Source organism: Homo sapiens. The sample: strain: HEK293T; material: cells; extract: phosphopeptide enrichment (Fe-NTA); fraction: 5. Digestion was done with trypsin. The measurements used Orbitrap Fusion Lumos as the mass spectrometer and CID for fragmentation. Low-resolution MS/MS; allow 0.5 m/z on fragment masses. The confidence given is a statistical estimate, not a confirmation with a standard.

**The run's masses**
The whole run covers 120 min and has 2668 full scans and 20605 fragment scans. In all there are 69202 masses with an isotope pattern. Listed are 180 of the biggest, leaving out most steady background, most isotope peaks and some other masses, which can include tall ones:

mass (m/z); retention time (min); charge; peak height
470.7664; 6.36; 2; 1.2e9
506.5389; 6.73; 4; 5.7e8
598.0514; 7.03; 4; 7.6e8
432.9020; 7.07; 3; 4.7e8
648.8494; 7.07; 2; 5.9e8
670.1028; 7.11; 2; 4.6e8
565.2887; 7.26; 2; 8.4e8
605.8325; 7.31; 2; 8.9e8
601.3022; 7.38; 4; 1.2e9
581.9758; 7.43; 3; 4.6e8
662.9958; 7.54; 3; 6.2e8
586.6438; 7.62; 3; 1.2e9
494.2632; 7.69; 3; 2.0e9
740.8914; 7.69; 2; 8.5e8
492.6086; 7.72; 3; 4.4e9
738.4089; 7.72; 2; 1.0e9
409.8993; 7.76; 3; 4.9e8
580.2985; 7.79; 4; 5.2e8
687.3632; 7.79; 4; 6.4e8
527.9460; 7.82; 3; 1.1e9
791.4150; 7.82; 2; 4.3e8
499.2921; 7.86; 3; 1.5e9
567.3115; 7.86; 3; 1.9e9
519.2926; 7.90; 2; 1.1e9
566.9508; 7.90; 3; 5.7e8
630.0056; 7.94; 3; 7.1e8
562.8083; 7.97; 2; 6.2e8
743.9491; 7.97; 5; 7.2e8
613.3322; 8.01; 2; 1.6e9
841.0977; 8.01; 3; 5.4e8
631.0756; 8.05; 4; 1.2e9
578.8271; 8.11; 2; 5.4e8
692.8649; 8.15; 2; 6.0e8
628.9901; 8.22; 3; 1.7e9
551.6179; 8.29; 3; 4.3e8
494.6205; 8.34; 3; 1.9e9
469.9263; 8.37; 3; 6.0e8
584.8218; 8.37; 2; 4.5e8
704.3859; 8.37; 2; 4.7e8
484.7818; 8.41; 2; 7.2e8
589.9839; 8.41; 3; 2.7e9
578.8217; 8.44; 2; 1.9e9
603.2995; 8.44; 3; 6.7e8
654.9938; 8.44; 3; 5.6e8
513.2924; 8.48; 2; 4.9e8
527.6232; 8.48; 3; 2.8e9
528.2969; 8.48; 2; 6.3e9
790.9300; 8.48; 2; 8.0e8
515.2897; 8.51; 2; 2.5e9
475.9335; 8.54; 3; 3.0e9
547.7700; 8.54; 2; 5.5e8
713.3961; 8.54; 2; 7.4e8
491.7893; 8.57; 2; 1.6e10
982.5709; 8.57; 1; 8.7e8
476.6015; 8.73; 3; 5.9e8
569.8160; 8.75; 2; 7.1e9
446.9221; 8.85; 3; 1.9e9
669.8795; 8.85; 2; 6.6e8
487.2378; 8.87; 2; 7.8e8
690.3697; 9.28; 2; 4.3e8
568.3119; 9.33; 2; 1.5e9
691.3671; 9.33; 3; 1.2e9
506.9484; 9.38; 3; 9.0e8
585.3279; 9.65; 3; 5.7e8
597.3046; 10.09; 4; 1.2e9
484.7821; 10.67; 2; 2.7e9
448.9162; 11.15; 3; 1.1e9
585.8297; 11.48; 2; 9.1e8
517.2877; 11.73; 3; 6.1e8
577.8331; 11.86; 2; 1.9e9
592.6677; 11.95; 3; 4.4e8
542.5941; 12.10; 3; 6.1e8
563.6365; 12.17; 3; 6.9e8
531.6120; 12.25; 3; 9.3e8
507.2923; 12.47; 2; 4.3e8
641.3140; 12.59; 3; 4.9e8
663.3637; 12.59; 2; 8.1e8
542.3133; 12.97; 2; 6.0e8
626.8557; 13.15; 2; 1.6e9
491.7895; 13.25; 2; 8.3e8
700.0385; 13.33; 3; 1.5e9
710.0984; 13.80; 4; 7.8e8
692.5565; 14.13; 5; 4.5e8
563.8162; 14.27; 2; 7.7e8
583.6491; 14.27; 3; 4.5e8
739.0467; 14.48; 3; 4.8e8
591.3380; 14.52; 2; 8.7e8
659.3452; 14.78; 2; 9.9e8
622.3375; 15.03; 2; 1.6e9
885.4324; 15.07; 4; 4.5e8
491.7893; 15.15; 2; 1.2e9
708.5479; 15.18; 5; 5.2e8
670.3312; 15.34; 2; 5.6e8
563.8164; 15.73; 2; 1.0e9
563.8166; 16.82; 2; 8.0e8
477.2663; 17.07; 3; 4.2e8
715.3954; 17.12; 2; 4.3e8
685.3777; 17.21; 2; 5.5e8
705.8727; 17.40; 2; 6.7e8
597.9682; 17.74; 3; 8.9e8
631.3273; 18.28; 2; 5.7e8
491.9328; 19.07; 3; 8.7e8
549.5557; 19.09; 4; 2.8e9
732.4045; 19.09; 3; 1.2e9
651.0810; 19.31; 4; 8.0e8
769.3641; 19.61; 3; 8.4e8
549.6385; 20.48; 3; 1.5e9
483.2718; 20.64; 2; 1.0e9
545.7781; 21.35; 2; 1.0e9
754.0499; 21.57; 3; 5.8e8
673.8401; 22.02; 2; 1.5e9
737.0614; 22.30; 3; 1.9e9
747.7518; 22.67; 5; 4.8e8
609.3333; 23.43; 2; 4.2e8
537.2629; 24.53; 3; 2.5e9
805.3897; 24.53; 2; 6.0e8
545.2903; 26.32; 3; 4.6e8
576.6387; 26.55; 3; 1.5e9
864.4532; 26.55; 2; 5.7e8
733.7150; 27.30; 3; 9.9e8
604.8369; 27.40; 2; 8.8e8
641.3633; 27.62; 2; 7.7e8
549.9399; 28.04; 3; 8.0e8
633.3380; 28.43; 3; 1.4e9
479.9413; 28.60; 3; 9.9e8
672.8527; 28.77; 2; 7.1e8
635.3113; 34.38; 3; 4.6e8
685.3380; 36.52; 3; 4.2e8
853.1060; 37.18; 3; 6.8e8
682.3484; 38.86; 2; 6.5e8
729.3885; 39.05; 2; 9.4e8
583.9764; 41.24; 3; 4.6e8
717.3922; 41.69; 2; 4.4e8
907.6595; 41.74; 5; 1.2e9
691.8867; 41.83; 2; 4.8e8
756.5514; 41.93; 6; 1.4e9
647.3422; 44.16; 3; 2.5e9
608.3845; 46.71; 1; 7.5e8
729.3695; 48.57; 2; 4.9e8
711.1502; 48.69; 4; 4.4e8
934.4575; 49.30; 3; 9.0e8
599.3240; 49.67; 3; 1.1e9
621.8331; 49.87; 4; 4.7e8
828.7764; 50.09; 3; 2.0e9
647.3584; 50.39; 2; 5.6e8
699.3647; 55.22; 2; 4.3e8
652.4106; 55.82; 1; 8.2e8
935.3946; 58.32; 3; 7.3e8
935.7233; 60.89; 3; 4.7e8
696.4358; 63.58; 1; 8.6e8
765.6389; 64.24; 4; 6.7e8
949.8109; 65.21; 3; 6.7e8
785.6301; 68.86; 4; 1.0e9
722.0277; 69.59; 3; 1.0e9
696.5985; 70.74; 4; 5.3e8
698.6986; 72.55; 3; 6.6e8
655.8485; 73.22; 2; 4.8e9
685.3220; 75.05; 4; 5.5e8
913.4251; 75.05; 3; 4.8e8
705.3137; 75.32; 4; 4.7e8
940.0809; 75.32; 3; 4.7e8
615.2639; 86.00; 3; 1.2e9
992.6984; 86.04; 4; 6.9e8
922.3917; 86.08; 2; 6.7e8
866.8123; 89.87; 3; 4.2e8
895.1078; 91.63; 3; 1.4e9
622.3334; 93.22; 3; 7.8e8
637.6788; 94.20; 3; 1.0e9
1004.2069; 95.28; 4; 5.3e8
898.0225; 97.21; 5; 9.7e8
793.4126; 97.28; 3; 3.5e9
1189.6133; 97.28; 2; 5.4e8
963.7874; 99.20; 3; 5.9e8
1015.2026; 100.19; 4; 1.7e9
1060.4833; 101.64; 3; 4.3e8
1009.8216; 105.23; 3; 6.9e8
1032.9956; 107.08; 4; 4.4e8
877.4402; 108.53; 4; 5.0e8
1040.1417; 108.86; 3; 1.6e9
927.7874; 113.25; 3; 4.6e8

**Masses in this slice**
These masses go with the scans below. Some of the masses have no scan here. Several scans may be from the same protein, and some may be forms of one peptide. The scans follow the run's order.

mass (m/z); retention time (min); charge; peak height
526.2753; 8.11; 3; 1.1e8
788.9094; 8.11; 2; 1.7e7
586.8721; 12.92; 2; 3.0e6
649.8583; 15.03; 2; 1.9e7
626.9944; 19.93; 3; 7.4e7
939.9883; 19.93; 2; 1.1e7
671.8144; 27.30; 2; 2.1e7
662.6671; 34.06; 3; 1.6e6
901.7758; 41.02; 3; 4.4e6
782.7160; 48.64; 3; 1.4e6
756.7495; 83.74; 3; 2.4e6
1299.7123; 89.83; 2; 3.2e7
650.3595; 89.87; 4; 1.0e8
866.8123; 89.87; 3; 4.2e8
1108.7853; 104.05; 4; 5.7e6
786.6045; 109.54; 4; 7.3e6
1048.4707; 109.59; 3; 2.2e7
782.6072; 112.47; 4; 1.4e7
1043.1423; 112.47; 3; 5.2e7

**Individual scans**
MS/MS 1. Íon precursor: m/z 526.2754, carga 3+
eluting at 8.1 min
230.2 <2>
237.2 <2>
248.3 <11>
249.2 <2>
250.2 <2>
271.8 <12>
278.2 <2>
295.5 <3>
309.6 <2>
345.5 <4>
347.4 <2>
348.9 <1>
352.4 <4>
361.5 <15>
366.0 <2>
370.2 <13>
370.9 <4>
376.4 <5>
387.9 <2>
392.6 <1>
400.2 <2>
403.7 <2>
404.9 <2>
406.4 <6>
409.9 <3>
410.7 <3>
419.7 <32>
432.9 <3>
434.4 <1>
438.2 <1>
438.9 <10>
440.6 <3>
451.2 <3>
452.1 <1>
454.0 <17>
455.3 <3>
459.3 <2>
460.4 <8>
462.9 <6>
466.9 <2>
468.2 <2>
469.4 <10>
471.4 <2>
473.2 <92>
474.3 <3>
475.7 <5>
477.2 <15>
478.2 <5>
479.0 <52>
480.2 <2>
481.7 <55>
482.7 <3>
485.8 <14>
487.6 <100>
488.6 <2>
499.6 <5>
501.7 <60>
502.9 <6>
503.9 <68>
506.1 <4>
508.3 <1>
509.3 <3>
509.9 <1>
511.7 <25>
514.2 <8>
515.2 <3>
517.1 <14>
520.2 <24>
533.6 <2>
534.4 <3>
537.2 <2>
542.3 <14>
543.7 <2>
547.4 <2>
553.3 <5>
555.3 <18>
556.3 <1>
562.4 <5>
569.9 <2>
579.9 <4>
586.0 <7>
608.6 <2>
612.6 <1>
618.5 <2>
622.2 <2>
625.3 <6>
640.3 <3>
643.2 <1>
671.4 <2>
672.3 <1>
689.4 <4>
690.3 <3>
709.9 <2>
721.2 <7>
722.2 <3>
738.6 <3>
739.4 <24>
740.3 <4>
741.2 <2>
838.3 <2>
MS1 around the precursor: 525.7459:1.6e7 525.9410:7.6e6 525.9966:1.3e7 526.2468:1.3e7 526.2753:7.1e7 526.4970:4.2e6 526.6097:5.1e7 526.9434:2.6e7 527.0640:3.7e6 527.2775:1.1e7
Leading candidate: [+229.1629]-SHTPSPTS[+79.9663]PK[+229.1629]
Confidence: confident, 99%
Annotation: 271.8 is y3-H3PO4²⁺, 370.2 is b5²⁺, 419.7 is y5²⁺, 454.0 is b2 or y6-H2O²⁺, 460.4 is b7-H2O²⁺, 469.4 is b7²⁺, 473.2 is y2, 474.3 is y2 iso1, 503.9 is b8-H3PO4²⁺, 511.7 is y7²⁺, 520.2 is parent-H2O³⁺, 542.3 is y3-H3PO4, 555.3 is b3, 556.3 is b3 iso1, 640.3 is y3, 739.4 is b5, 838.3 is y5

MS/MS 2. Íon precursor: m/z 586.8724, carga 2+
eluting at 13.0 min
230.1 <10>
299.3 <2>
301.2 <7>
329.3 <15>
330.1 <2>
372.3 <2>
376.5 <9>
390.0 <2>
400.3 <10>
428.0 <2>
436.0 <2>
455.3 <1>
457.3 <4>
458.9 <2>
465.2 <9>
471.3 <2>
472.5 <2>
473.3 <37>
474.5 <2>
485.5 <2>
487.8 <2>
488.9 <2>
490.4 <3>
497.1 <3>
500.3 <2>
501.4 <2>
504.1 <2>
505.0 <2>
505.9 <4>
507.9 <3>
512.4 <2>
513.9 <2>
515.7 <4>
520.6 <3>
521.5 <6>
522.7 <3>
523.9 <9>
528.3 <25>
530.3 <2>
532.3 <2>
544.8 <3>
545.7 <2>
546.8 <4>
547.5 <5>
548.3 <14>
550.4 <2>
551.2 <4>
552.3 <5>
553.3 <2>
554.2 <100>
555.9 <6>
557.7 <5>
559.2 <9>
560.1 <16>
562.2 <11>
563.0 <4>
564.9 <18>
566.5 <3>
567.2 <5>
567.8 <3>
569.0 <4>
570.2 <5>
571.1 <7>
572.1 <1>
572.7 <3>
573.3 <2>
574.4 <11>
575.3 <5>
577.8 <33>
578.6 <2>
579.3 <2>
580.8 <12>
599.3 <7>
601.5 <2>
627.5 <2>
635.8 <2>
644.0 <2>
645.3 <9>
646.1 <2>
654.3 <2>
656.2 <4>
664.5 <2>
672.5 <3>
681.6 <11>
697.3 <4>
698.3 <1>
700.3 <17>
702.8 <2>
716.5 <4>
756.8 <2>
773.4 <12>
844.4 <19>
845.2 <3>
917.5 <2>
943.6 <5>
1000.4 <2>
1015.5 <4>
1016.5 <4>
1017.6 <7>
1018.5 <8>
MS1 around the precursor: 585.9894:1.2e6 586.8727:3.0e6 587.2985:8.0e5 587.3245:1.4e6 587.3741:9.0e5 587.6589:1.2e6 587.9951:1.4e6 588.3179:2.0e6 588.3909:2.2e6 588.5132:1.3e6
Leading candidate: [+229.1629]-VAGAATPK[+229.1629]
Confidence: confident, 99%
Annotation: 301.2 is a1, 329.3 is b1, 400.3 is b2, 457.3 is b3, 473.3 is y2, 528.3 is b4, 574.4 is y3, 575.3 is y3 iso1, 577.8 is parent-H2O²⁺, 599.3 is b5, 645.3 is y4, 700.3 is b6, 716.5 is y5, 773.4 is y6, 844.4 is y7

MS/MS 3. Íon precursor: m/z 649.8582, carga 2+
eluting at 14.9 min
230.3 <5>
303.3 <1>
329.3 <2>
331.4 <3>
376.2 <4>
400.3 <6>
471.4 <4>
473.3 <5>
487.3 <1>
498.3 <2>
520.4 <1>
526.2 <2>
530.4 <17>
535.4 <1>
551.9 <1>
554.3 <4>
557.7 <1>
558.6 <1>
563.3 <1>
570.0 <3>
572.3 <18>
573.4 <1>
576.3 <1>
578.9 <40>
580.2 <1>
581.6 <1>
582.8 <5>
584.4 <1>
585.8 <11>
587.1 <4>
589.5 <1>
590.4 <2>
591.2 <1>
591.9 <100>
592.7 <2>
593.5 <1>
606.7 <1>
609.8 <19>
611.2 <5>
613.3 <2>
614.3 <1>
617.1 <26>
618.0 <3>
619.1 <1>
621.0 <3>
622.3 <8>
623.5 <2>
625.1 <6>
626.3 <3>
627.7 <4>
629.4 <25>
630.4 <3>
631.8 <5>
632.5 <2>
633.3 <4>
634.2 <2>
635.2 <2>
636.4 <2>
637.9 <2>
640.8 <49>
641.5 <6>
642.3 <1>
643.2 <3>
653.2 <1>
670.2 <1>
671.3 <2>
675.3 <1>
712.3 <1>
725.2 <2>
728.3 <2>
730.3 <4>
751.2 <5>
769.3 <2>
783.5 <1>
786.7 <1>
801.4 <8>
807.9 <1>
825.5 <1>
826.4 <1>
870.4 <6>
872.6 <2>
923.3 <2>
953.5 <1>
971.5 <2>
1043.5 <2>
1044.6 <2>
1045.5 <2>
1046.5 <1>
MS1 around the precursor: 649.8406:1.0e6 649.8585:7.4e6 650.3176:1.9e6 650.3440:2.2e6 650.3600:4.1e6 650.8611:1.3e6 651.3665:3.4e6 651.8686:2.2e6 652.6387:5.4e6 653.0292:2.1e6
Leading candidate: [+229.1629]-TS[+79.9663]ATVGPK[+229.1629]
Confidence: fairly confident, 95%
Annotation: 376.2 is y1, 400.3 is b2-H3PO4, 471.4 is b3-H3PO4, 473.3 is y2, 530.4 is y3, 572.3 is b4-H3PO4, 573.4 is b4-H3PO4 iso1, 629.4 is y4, 630.4 is y4 iso1, 640.8 is parent-H2O²⁺, 671.3 is b5-H3PO4, 801.4 is y6, 870.4 is y7-H3PO4

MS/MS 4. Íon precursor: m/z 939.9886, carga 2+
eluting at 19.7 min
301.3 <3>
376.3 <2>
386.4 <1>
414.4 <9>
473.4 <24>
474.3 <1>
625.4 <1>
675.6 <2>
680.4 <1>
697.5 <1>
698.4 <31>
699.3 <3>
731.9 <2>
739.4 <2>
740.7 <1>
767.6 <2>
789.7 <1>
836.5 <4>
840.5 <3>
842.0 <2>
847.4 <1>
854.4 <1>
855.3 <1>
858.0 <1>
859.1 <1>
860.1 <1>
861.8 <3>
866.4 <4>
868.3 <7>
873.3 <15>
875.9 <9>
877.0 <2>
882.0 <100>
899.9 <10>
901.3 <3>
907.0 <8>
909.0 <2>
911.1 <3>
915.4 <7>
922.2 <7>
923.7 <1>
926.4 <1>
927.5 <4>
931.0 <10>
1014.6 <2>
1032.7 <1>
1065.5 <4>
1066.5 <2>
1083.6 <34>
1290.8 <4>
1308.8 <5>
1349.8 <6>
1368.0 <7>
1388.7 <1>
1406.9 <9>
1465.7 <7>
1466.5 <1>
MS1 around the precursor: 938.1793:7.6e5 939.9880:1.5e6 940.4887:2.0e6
Leading candidate: [+229.1629]-ALPNNTSSS[+79.9663]PQPK[+229.1629]
Confidence: confident, 99%
Annotation: 301.3 is b1, 376.3 is y1, 386.4 is a2, 414.4 is b2, 473.4 is y2, 474.3 is y2 iso1, 625.4 is b4, 698.4 is y4, 699.3 is y4 iso1, 767.6 is y5-H3PO4, 840.5 is b6, 927.5 is b7, 931.0 is parent-H2O²⁺, 1014.6 is b8, 1083.6 is b9-H3PO4, 1308.8 is b11-H3PO4, 1388.7 is b11-H2O, 1406.9 is b11, 1465.7 is y11, 1466.5 is y11 iso1

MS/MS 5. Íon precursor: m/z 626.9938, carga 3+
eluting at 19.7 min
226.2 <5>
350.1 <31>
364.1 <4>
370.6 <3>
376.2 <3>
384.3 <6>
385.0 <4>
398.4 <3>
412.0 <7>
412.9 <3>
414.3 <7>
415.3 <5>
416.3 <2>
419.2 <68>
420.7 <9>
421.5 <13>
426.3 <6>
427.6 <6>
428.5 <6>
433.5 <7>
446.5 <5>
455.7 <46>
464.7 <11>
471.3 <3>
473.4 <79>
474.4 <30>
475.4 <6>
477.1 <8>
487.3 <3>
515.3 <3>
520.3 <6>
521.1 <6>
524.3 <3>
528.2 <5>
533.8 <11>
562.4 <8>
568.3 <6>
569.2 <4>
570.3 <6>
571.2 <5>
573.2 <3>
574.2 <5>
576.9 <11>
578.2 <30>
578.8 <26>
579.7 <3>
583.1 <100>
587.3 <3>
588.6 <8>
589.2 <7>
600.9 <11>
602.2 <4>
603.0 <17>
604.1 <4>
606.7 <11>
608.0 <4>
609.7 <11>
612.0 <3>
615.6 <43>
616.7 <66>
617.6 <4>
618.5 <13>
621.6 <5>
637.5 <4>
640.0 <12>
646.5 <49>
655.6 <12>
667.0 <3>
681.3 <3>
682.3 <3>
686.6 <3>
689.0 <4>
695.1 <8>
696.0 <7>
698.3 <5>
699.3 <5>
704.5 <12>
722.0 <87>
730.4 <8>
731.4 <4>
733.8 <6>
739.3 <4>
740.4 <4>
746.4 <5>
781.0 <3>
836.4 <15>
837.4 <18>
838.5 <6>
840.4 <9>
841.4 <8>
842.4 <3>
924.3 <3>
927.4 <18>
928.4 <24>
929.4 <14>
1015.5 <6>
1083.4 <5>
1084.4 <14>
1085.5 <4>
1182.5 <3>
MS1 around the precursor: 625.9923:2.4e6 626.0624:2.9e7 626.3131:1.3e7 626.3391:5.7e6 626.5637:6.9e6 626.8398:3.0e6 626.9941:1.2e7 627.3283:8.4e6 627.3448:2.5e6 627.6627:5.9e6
Same neutral mass as scan 4, in a different charge state and at about the same time. Shared peaks include scan 4's b2, b6, b7, y1, y2 and y4.
Leading candidate: [+229.1629]-ALPNNTSSS[+79.9663]PQPK[+229.1629]
Confidence: fairly confident, 90%
Also possible: [+229.1629]-ALPNNTSS[+79.9663]SPQPK[+229.1629] (doubtful, 5%)
Localization is not certain.
Annotation under the best match: 350.1 is y4²⁺, 376.2 is y1, 414.3 is b2, 420.7 is b6²⁺, 464.7 is b7²⁺, 473.4 is y2, 474.4 is y2 iso1, 477.1 is y6²⁺, 520.3 is y7²⁺, 578.8 is y9-H3PO4²⁺, 640.0 is b10²⁺, 698.3 is y4, 739.3 is b5, 840.4 is b6, 927.4 is b7

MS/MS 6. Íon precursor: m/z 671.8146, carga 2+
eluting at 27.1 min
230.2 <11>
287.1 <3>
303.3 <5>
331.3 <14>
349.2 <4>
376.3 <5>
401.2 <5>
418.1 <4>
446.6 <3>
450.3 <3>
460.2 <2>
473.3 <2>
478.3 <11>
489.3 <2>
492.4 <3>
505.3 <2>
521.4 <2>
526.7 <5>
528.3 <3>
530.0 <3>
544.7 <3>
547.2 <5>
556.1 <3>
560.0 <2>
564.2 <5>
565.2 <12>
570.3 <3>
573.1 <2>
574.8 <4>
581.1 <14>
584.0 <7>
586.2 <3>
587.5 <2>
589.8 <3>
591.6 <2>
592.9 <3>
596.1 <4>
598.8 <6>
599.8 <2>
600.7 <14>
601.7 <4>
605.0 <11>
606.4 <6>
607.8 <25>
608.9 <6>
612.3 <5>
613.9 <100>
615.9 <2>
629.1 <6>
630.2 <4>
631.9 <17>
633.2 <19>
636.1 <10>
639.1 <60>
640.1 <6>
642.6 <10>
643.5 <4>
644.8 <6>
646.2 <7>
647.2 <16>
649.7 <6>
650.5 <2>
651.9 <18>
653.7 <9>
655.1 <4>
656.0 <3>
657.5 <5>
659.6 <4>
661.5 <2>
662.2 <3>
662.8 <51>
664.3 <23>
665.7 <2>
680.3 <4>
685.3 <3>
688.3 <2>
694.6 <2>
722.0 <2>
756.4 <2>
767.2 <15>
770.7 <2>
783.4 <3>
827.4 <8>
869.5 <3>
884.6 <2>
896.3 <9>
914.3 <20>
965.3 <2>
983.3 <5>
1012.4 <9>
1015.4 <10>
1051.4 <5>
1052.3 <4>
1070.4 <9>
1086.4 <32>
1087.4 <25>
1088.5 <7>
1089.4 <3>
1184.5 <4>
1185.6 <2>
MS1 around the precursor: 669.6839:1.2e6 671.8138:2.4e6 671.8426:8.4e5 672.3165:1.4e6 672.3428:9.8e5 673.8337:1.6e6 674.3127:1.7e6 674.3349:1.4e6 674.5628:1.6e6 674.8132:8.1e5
Leading candidate: [+229.1629]-TFSVYS[+79.9663]SSR
Confidence: fairly confident, 90%
Also possible: [+229.1629]-TFSVYSS[+79.9663]SR (doubtful, 5%)
Localization is not certain.
Annotation under the best match: 303.3 is a1, 331.3 is b1, 349.2 is y3, 418.1 is y4-H3PO4, 450.3 is a2, 460.2 is b2-H2O, 478.3 is b2, 547.2 is b3-H2O, 565.2 is b3, 581.1 is y5-H3PO4, 662.2 is y5-NH3, 662.8 is parent-H2O²⁺, 664.3 is b4, 680.3 is y6-H3PO4, 767.2 is y7-H3PO4, 827.4 is b5, 896.3 is b6-H3PO4, 914.3 is y8-H3PO4, 983.3 is b7-H3PO4, 1012.4 is y8, 1070.4 is b8-H3PO4

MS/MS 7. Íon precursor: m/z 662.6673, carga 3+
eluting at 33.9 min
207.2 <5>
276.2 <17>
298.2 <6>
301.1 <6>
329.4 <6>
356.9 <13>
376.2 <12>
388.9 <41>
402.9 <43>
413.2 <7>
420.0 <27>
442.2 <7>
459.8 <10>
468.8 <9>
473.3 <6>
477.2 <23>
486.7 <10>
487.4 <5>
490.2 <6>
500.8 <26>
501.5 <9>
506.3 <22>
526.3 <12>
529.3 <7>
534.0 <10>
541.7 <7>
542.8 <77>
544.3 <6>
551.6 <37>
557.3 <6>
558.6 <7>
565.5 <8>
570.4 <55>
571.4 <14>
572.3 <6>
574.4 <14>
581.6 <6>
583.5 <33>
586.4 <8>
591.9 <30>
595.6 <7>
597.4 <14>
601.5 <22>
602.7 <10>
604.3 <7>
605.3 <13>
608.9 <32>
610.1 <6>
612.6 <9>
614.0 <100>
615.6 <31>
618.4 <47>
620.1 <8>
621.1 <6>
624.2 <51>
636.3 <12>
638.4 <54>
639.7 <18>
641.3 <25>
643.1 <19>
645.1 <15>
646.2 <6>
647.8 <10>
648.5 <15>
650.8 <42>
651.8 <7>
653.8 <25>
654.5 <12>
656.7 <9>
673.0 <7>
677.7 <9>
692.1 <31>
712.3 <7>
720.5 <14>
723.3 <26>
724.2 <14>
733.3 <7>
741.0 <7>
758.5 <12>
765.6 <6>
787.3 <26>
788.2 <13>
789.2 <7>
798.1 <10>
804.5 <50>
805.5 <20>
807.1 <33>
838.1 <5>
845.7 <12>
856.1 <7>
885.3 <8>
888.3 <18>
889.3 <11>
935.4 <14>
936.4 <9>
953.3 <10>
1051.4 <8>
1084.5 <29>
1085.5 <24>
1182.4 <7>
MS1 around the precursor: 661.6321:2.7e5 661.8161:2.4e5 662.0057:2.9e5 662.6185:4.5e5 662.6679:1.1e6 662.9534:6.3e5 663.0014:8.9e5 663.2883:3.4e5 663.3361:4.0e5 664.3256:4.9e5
Leading candidate: [+229.1629]-VLQPHPVTPS[+79.9663]DTETR
Confidence: fairly confident, 90%
Also possible: [+229.1629]-VLQPHPVT[+79.9663]PSDTETR (doubtful, 10%)
Localization is not certain.
Annotation under the best match: 276.2 is y2, 329.4 is b1, 402.9 is b5²⁺, 500.8 is b7²⁺, 506.3 is y4, 551.6 is b8²⁺, 570.4 is b3, 571.4 is b3 iso1, 591.9 is y10²⁺, 604.3 is y5-NH3, 656.7 is parent-H2O³⁺, 692.1 is b11-H3PO4²⁺, 741.0 is b11²⁺, 804.5 is b5, 805.5 is b5 iso1, 807.1 is b13-H3PO4²⁺, 856.1 is b13²⁺, 885.3 is y7

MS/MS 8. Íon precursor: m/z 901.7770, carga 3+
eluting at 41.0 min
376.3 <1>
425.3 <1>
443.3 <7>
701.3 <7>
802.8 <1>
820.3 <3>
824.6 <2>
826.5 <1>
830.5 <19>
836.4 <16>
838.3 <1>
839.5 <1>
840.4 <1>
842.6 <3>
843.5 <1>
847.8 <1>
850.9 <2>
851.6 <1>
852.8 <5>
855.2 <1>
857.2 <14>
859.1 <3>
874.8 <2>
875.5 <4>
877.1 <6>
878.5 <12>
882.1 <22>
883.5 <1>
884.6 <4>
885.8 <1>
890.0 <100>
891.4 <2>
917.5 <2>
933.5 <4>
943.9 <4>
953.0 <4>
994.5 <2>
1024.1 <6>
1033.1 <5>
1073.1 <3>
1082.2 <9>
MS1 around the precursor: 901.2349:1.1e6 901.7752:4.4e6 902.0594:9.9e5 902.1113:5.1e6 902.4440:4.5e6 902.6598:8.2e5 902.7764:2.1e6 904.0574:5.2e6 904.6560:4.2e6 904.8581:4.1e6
Leading candidate: [+229.1629]-GSS[+79.9663]PSIRPIQGSQGSSS[+79.9663]PVEK[+229.1629]
Confidence: tentative, 45%
Also possible: [+229.1629]-GSS[+79.9663]PSIRPIQGSQGS[+79.9663]SSPVEK[+229.1629] (doubtful, 20%); [+229.1629]-GS[+79.9663]SPSIRPIQGSQGSSS[+79.9663]PVEK[+229.1629] (doubtful, 5%); [+229.1629]-GSS[+79.9663]PSIRPIQGS[+79.9663]QGSSSPVEK[+229.1629] (doubtful, 5%)
Localization is not certain.
Annotation under the best match: 443.3 is b3-H3PO4, 820.3 is b6-H2O, 884.6 is y15-H3PO4²⁺, 933.5 is y15²⁺, 953.0 is b17-H3PO4²⁺, 1033.1 is y18-H3PO4²⁺, 1073.1 is y18-H2O²⁺, 1082.2 is y18²⁺

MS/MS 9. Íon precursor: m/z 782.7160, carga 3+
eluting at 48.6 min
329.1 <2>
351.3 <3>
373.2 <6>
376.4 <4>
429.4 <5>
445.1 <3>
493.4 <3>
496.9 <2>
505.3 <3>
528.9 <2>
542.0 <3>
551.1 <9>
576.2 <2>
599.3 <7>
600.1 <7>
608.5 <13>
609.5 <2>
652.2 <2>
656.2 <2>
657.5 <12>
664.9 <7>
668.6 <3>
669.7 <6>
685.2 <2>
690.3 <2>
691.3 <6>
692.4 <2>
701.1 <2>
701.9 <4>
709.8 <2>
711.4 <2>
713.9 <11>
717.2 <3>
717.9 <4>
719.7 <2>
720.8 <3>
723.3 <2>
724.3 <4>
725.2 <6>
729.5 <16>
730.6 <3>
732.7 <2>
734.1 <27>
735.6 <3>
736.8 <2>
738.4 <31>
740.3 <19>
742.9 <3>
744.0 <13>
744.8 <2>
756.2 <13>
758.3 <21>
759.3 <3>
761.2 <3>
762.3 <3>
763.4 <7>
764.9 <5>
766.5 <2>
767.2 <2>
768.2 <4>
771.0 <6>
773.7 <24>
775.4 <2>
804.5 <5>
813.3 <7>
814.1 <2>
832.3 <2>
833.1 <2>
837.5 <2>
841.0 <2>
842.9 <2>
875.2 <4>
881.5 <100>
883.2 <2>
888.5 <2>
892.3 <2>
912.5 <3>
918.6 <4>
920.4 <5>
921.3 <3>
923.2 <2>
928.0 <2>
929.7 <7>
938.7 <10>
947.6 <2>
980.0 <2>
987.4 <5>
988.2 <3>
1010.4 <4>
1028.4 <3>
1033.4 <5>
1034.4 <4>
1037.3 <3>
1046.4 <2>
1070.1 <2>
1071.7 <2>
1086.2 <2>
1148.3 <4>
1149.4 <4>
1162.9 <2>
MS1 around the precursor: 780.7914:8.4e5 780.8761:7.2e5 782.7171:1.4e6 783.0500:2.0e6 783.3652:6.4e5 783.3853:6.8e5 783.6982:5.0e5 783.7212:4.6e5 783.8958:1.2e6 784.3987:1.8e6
Leading candidate: [+229.1629]-K[+229.1629]NSS[+79.9663]QDDLFPTSDTPR
Confidence: tentative, 60%
Also possible: [+229.1629]-K[+229.1629]NS[+79.9663]SQDDLFPTSDTPR (doubtful, 35%)
Localization is not certain.
Annotation under the best match: 373.2 is y3, 429.4 is b4-H3PO4²⁺, 493.4 is b5-H3PO4²⁺, 551.1 is b6-H3PO4²⁺, 608.5 is b7-H3PO4²⁺, 657.5 is b7²⁺, 664.9 is b8-H3PO4²⁺, 713.9 is b8²⁺, 738.4 is b9-H3PO4²⁺, 756.2 is y7-NH3, 920.4 is y8, 921.3 is y8 iso1, 938.7 is b13-H3PO4²⁺, 1033.4 is y9, 1034.4 is y9 iso1

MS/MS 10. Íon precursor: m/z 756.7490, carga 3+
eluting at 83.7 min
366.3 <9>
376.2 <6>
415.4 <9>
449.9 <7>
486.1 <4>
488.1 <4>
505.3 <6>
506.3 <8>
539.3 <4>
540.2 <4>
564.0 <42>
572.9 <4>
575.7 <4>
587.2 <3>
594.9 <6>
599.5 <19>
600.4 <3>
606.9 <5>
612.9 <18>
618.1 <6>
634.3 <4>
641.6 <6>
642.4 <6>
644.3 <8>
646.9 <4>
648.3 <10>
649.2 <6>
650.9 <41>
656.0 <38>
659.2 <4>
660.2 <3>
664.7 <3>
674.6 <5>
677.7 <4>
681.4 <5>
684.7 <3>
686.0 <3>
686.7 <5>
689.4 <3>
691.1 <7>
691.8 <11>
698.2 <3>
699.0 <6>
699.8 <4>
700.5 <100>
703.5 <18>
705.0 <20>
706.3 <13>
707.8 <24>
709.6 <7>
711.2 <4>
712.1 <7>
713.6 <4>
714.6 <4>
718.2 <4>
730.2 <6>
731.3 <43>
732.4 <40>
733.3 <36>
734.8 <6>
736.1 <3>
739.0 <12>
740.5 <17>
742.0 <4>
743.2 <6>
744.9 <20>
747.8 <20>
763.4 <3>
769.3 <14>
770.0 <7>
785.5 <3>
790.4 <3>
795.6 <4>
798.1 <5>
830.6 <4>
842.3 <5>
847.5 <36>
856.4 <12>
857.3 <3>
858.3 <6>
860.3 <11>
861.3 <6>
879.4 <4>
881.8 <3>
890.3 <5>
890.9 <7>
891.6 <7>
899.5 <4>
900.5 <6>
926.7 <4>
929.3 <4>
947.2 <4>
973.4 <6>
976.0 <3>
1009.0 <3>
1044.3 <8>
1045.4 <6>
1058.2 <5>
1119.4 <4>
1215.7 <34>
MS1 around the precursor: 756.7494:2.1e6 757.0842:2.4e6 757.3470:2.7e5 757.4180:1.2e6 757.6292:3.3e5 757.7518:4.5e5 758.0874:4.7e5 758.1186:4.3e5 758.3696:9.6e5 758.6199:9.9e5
Leading candidate: [+229.1629]-K[+229.1629]LES[+79.9663]LDALEPEEK[+229.1629]
Confidence: confident, 99%
Annotation: 366.3 is y4²⁺, 376.2 is y1, 415.4 is b3²⁺, 505.3 is y2, 564.0 is b6-H3PO4²⁺, 599.5 is b7-H3PO4²⁺, 612.9 is b6²⁺, 634.3 is y3, 648.3 is b7²⁺, 656.0 is b8-H3PO4²⁺, 700.5 is b2, 705.0 is b8²⁺, 731.3 is y4, 769.3 is b9²⁺ or b10-H3PO4²⁺, 860.3 is y5, 861.3 is y5 iso1, 973.4 is y6, 1044.3 is y7, 1045.4 is y7 iso1

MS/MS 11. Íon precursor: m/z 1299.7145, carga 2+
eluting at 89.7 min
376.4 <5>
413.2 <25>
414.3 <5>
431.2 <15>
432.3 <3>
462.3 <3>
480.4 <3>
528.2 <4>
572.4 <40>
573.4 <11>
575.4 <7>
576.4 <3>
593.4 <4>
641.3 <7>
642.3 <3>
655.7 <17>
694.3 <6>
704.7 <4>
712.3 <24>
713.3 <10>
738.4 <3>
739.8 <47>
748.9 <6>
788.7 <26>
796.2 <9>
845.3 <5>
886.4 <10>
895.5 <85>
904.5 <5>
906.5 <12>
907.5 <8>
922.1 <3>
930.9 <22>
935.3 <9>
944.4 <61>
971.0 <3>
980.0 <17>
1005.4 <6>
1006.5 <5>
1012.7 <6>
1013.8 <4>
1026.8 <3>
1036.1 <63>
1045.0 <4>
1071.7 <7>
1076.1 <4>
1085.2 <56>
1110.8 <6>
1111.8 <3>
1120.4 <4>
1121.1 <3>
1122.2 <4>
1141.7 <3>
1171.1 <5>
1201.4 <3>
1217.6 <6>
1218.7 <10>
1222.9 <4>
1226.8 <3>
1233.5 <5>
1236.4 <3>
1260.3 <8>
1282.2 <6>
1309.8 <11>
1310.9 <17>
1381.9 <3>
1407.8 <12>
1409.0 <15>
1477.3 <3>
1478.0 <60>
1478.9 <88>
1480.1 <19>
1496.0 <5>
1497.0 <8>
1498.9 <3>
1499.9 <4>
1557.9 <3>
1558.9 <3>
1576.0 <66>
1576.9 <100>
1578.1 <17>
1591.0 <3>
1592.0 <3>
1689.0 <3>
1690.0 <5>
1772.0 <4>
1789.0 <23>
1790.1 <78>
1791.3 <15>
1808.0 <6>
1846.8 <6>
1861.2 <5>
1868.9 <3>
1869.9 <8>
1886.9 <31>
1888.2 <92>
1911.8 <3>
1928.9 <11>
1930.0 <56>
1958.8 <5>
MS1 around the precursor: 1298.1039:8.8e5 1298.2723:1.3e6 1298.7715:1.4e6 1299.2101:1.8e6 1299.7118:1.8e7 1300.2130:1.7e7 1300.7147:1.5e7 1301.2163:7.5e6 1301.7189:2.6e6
Leading candidate: [+42.0106]-SETAPLAPTIPAPAEK[+229.1629]T[+79.9663]PVK[+229.1629]
Confidence: confident, 99%
Annotation: 376.4 is y1, 413.2 is b4-H2O, 414.3 is b4-H2O iso1, 431.2 is b4, 432.3 is b4 iso1, 528.2 is b5, 572.4 is y3, 573.4 is y3 iso1, 641.3 is b6, 642.3 is b6 iso1, 655.7 is y4-H3PO4, 694.3 is b7-H2O, 712.3 is b7, 713.3 is b7 iso1, 739.8 is y10-H3PO4²⁺, 788.7 is y10²⁺, 796.2 is y11-H3PO4²⁺, 845.3 is y11²⁺, 895.5 is y12²⁺ or y13-H3PO4²⁺, 930.9 is y14-H3PO4²⁺, 935.3 is y13-H2O²⁺, 944.4 is y13²⁺, 980.0 is y14²⁺, 1012.7 is y5-H3PO4, 1036.1 is y15²⁺, 1110.8 is y5, 1111.8 is y5 iso1, 1141.7 is y6-H3PO4, 1309.8 is y8-H3PO4, 1310.9 is y7, 1407.8 is y8, 1478.0 is y10-H3PO4, 1478.9 is y9, 1480.1 is y9 iso1, 1557.9 is y10-H2O, 1576.0 is y10, 1591.0 is y11-H3PO4, 1592.0 is y11-H3PO4 iso1, 1689.0 is y11, 1772.0 is y12-H2O, 1789.0 is y13-H3PO4, 1790.1 is y12, 1886.9 is y13, 1928.9 is b17-H3PO4

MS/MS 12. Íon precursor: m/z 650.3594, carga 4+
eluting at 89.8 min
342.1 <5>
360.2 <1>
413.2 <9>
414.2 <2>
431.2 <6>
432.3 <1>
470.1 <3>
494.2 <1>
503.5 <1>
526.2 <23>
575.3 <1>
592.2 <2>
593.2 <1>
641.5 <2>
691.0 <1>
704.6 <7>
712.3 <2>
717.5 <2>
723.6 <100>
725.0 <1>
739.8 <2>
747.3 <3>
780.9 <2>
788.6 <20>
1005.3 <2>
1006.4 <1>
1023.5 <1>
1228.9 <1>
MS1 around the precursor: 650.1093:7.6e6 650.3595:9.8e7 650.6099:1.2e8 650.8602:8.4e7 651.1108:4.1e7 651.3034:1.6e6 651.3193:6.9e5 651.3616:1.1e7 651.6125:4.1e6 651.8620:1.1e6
Same neutral mass as scan 11, at another charge and at about the same time. Recurring here: that scan's b4, b7 and y10²⁺.
Leading candidate: [+42.0106]-SETAPLAPTIPAPAEK[+229.1629]T[+79.9663]PVK[+229.1629]
Confidence: confident, 99%
Annotation: 342.1 is b3-H2O, 413.2 is b4-H2O, 414.2 is b4-H2O iso1, 431.2 is b4, 432.3 is b4 iso1, 526.2 is y10³⁺, 704.6 is y8²⁺, 712.3 is b7, 723.6 is y16³⁺, 747.3 is y17³⁺, 780.9 is y18³⁺, 788.6 is y10²⁺, 1023.5 is b10

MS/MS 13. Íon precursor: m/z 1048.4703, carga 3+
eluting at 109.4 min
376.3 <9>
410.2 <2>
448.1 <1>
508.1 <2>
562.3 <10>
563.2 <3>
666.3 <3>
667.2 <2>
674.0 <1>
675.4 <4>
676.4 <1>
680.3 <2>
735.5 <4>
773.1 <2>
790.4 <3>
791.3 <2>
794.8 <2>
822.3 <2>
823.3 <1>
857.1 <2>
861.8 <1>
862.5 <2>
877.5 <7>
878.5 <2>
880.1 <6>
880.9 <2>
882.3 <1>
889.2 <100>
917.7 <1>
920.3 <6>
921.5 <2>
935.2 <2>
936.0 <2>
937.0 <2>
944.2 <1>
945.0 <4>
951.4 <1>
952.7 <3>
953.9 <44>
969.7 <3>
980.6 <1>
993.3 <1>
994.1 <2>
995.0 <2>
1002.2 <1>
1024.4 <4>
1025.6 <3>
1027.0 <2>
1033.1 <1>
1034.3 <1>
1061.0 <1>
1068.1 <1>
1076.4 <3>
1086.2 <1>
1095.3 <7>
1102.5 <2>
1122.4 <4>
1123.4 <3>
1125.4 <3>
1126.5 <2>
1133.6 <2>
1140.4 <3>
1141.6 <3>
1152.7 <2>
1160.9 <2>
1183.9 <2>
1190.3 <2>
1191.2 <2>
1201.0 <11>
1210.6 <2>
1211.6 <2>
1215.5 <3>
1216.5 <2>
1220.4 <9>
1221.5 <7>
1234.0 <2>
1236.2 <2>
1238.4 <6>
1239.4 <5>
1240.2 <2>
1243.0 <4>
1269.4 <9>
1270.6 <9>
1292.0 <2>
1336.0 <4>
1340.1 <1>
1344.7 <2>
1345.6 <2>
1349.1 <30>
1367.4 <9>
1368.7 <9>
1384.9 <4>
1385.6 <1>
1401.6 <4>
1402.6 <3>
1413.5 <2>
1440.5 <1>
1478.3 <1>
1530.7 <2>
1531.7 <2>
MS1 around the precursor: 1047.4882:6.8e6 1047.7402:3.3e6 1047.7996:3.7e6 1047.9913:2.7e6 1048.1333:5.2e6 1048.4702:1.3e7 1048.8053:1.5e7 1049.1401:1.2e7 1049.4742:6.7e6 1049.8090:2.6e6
Leading candidate: [+42.0106]-M[+15.9949]EEPQS[+79.9663]DPSVEPPLSQETFSDLWK[+229.1629]
Confidence: confident, 98%
Annotation: 376.3 is y1, 562.3 is y2, 675.4 is y3, 676.4 is y3 iso1, 790.4 is y4, 791.3 is y4 iso1, 877.5 is y5, 878.5 is y5 iso1, 889.2 is y13²⁺, 953.9 is y14²⁺, 1095.3 is y17²⁺, 1140.4 is b10-H3PO4, 1220.4 is b10-H2O, 1221.5 is b10-H2O iso1, 1236.2 is y19²⁺, 1238.4 is b10, 1239.4 is b10 iso1, 1269.4 is b11-H3PO4, 1270.6 is b11-H3PO4 iso1, 1349.1 is y21²⁺, 1367.4 is b11

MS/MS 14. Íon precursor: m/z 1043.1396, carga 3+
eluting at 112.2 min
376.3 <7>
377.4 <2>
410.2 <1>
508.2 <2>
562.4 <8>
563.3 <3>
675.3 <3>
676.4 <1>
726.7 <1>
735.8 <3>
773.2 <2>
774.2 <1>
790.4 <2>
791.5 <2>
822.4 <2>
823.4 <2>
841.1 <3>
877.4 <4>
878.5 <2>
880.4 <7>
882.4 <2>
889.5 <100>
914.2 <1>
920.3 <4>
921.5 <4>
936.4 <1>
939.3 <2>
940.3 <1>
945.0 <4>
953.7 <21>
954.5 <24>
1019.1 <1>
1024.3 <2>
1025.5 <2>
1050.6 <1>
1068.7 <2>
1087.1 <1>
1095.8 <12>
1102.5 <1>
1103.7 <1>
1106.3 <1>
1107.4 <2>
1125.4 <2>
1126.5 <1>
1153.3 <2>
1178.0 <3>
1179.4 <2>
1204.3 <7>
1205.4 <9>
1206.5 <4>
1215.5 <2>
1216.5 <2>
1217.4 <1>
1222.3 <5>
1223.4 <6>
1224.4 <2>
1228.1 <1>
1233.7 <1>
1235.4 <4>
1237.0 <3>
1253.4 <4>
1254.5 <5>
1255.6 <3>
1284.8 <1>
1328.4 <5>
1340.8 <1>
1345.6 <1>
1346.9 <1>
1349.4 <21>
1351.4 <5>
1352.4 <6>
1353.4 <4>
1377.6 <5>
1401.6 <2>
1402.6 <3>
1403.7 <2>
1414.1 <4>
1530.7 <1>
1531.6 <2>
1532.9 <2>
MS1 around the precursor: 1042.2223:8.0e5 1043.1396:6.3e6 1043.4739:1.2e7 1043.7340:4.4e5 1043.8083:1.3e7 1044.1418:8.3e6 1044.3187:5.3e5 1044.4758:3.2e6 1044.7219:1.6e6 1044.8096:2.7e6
Against scan 13, this peptide measures about 15.99 Da lighter. Shared peaks include scan 13's y1, y2, y3, y5 and y14²⁺. Moved by the same mass: scan 13's b10 to 1222.3, b11 to 1351.4.
Leading candidate: [+42.0106]-MEEPQS[+79.9663]DPSVEPPLSQETFSDLWK[+229.1629]
Confidence: fairly confident, 90%
Also possible: [+42.0106]-MEEPQSDPS[+79.9663]VEPPLSQETFSDLWK[+229.1629] (doubtful, 5%)
Localization is not certain.
Annotation under the best match: 376.3 is y1, 377.4 is y1 iso1, 562.4 is y2, 675.3 is y3, 676.4 is y3 iso1, 877.4 is y5, 878.5 is y5 iso1, 939.3 is b7, 940.3 is b7 iso1, 953.7 is y14²⁺, 1178.0 is b21-H3PO4²⁺, 1204.3 is b10-H2O, 1205.4 is b10-NH3, 1206.5 is b10-NH3 iso1, 1222.3 is b10, 1253.4 is b11-H3PO4, 1254.5 is y8, 1255.6 is y8 iso1, 1351.4 is b11

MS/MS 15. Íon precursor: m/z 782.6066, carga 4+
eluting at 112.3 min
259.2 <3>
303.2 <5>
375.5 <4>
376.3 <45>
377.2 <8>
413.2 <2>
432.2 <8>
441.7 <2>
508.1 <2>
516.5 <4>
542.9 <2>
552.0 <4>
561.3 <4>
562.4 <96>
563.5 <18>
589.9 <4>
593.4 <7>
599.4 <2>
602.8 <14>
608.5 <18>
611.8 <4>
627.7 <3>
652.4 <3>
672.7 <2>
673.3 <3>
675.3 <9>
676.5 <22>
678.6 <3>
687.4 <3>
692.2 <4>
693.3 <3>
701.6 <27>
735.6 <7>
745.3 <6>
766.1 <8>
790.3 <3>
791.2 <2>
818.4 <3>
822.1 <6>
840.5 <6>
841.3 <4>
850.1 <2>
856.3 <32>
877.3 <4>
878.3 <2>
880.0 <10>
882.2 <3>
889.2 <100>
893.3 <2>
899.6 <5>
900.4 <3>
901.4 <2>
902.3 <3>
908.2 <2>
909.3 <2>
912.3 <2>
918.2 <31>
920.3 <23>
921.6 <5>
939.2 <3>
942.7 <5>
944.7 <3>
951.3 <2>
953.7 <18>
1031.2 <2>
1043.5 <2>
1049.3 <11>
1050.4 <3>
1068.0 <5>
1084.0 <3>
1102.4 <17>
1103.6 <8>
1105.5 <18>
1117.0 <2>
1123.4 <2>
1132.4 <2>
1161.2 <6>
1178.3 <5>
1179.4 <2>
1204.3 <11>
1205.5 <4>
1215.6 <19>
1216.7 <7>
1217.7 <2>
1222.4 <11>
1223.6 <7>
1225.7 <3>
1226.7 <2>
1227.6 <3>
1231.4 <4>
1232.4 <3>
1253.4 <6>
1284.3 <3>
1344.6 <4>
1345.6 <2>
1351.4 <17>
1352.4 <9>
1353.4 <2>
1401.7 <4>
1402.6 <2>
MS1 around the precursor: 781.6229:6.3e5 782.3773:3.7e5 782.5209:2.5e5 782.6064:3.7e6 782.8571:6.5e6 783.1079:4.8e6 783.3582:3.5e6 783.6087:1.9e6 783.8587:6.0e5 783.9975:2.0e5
The same neutral mass as scan 14, in a different charge state and at about the same time. The peaks in common include scan 14's b10, b11, y1, y2, y3 and y14²⁺.
Leading candidate: [+42.0106]-MEEPQS[+79.9663]DPSVEPPLSQETFSDLWK[+229.1629]
Confidence: fairly confident, 95%
Also possible: [+42.0106]-MEEPQSDPS[+79.9663]VEPPLSQETFSDLWK[+229.1629] (doubtful, 5%)
Localization is not certain.
Annotation under the best match: 303.2 is b2, 376.3 is y1, 377.2 is y1 iso1, 432.2 is b3, 562.4 is y2, 563.5 is y2 iso1, 675.3 is y3, 840.5 is y12²⁺, 880.0 is y13-H2O²⁺, 889.2 is y13²⁺, 953.7 is y14²⁺, 1123.4 is b9, 1204.3 is b10-H2O, 1205.5 is b10-H2O iso1, 1222.4 is b10, 1223.6 is b10 iso1, 1253.4 is b11-H3PO4, 1351.4 is b11, 1352.4 is b11 iso1

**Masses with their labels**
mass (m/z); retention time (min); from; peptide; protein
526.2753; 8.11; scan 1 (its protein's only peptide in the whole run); [+229.1629]-SHTPSPTS[+79.9663]PK[+229.1629]; CAP2 (rests on one peptide)
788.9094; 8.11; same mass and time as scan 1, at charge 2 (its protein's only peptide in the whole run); [+229.1629]-SHTPSPTS[+79.9663]PK[+229.1629]; CAP2 (rests on one peptide)
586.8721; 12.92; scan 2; [+229.1629]-VAGAATPK[+229.1629]; H1-3
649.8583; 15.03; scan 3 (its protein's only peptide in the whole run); [+229.1629]-TS[+79.9663]ATVGPK[+229.1629]; H2AX (rests on one peptide)
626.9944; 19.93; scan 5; [+229.1629]-ALPNNTSSS[+79.9663]PQPK[+229.1629] (site uncertain); TP53
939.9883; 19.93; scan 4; [+229.1629]-ALPNNTSSS[+79.9663]PQPK[+229.1629]; TP53
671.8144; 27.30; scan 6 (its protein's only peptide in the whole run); [+229.1629]-TFSVYS[+79.9663]SSR (site uncertain); VPS51 (rests on one peptide)
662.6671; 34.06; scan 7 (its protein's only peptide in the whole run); [+229.1629]-VLQPHPVTPS[+79.9663]DTETR (site uncertain); GEMIN4 (rests on one peptide)
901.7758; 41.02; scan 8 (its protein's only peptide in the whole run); [+229.1629]-GSS[+79.9663]PSIRPIQGSQGSSS[+79.9663]PVEK[+229.1629] (only a guess); BAP1, if the peptide is right (rests on one peptide)
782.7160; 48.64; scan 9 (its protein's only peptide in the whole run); [+229.1629]-K[+229.1629]NSS[+79.9663]QDDLFPTSDTPR (site uncertain); RPAP3 (rests on one peptide)
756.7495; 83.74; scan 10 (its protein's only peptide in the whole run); [+229.1629]-K[+229.1629]LES[+79.9663]LDALEPEEK[+229.1629]; KIF22 (rests on one peptide)
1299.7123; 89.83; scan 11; [+42.0106]-SETAPLAPTIPAPAEK[+229.1629]T[+79.9663]PVK[+229.1629]; H1-3
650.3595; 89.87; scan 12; [+42.0106]-SETAPLAPTIPAPAEK[+229.1629]T[+79.9663]PVK[+229.1629]; H1-3
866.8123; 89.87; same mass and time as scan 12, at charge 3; [+42.0106]-SETAPLAPTIPAPAEK[+229.1629]T[+79.9663]PVK[+229.1629]; H1-3
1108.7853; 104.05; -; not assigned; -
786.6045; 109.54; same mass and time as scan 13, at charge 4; [+42.0106]-M[+15.9949]EEPQS[+79.9663]DPSVEPPLSQETFSDLWK[+229.1629]; TP53
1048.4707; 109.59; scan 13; [+42.0106]-M[+15.9949]EEPQS[+79.9663]DPSVEPPLSQETFSDLWK[+229.1629]; TP53
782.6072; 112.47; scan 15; [+42.0106]-MEEPQS[+79.9663]DPSVEPPLSQETFSDLWK[+229.1629] (site uncertain); TP53
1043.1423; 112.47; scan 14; [+42.0106]-MEEPQS[+79.9663]DPSVEPPLSQETFSDLWK[+229.1629] (site uncertain); TP53

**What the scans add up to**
- Scans 2, 11 and 12: 2 peptides of Histone H1.3 (H1-3, P16402). These scans cover residues 2-21 and 142-149 of its 221 residues.
- Scans 4, 5, 13, 14 and 15: 2 peptides of Cellular tumor antigen p53 (TP53, P04637). These scans cover residues 1-24 and 307-319 of its 393 residues.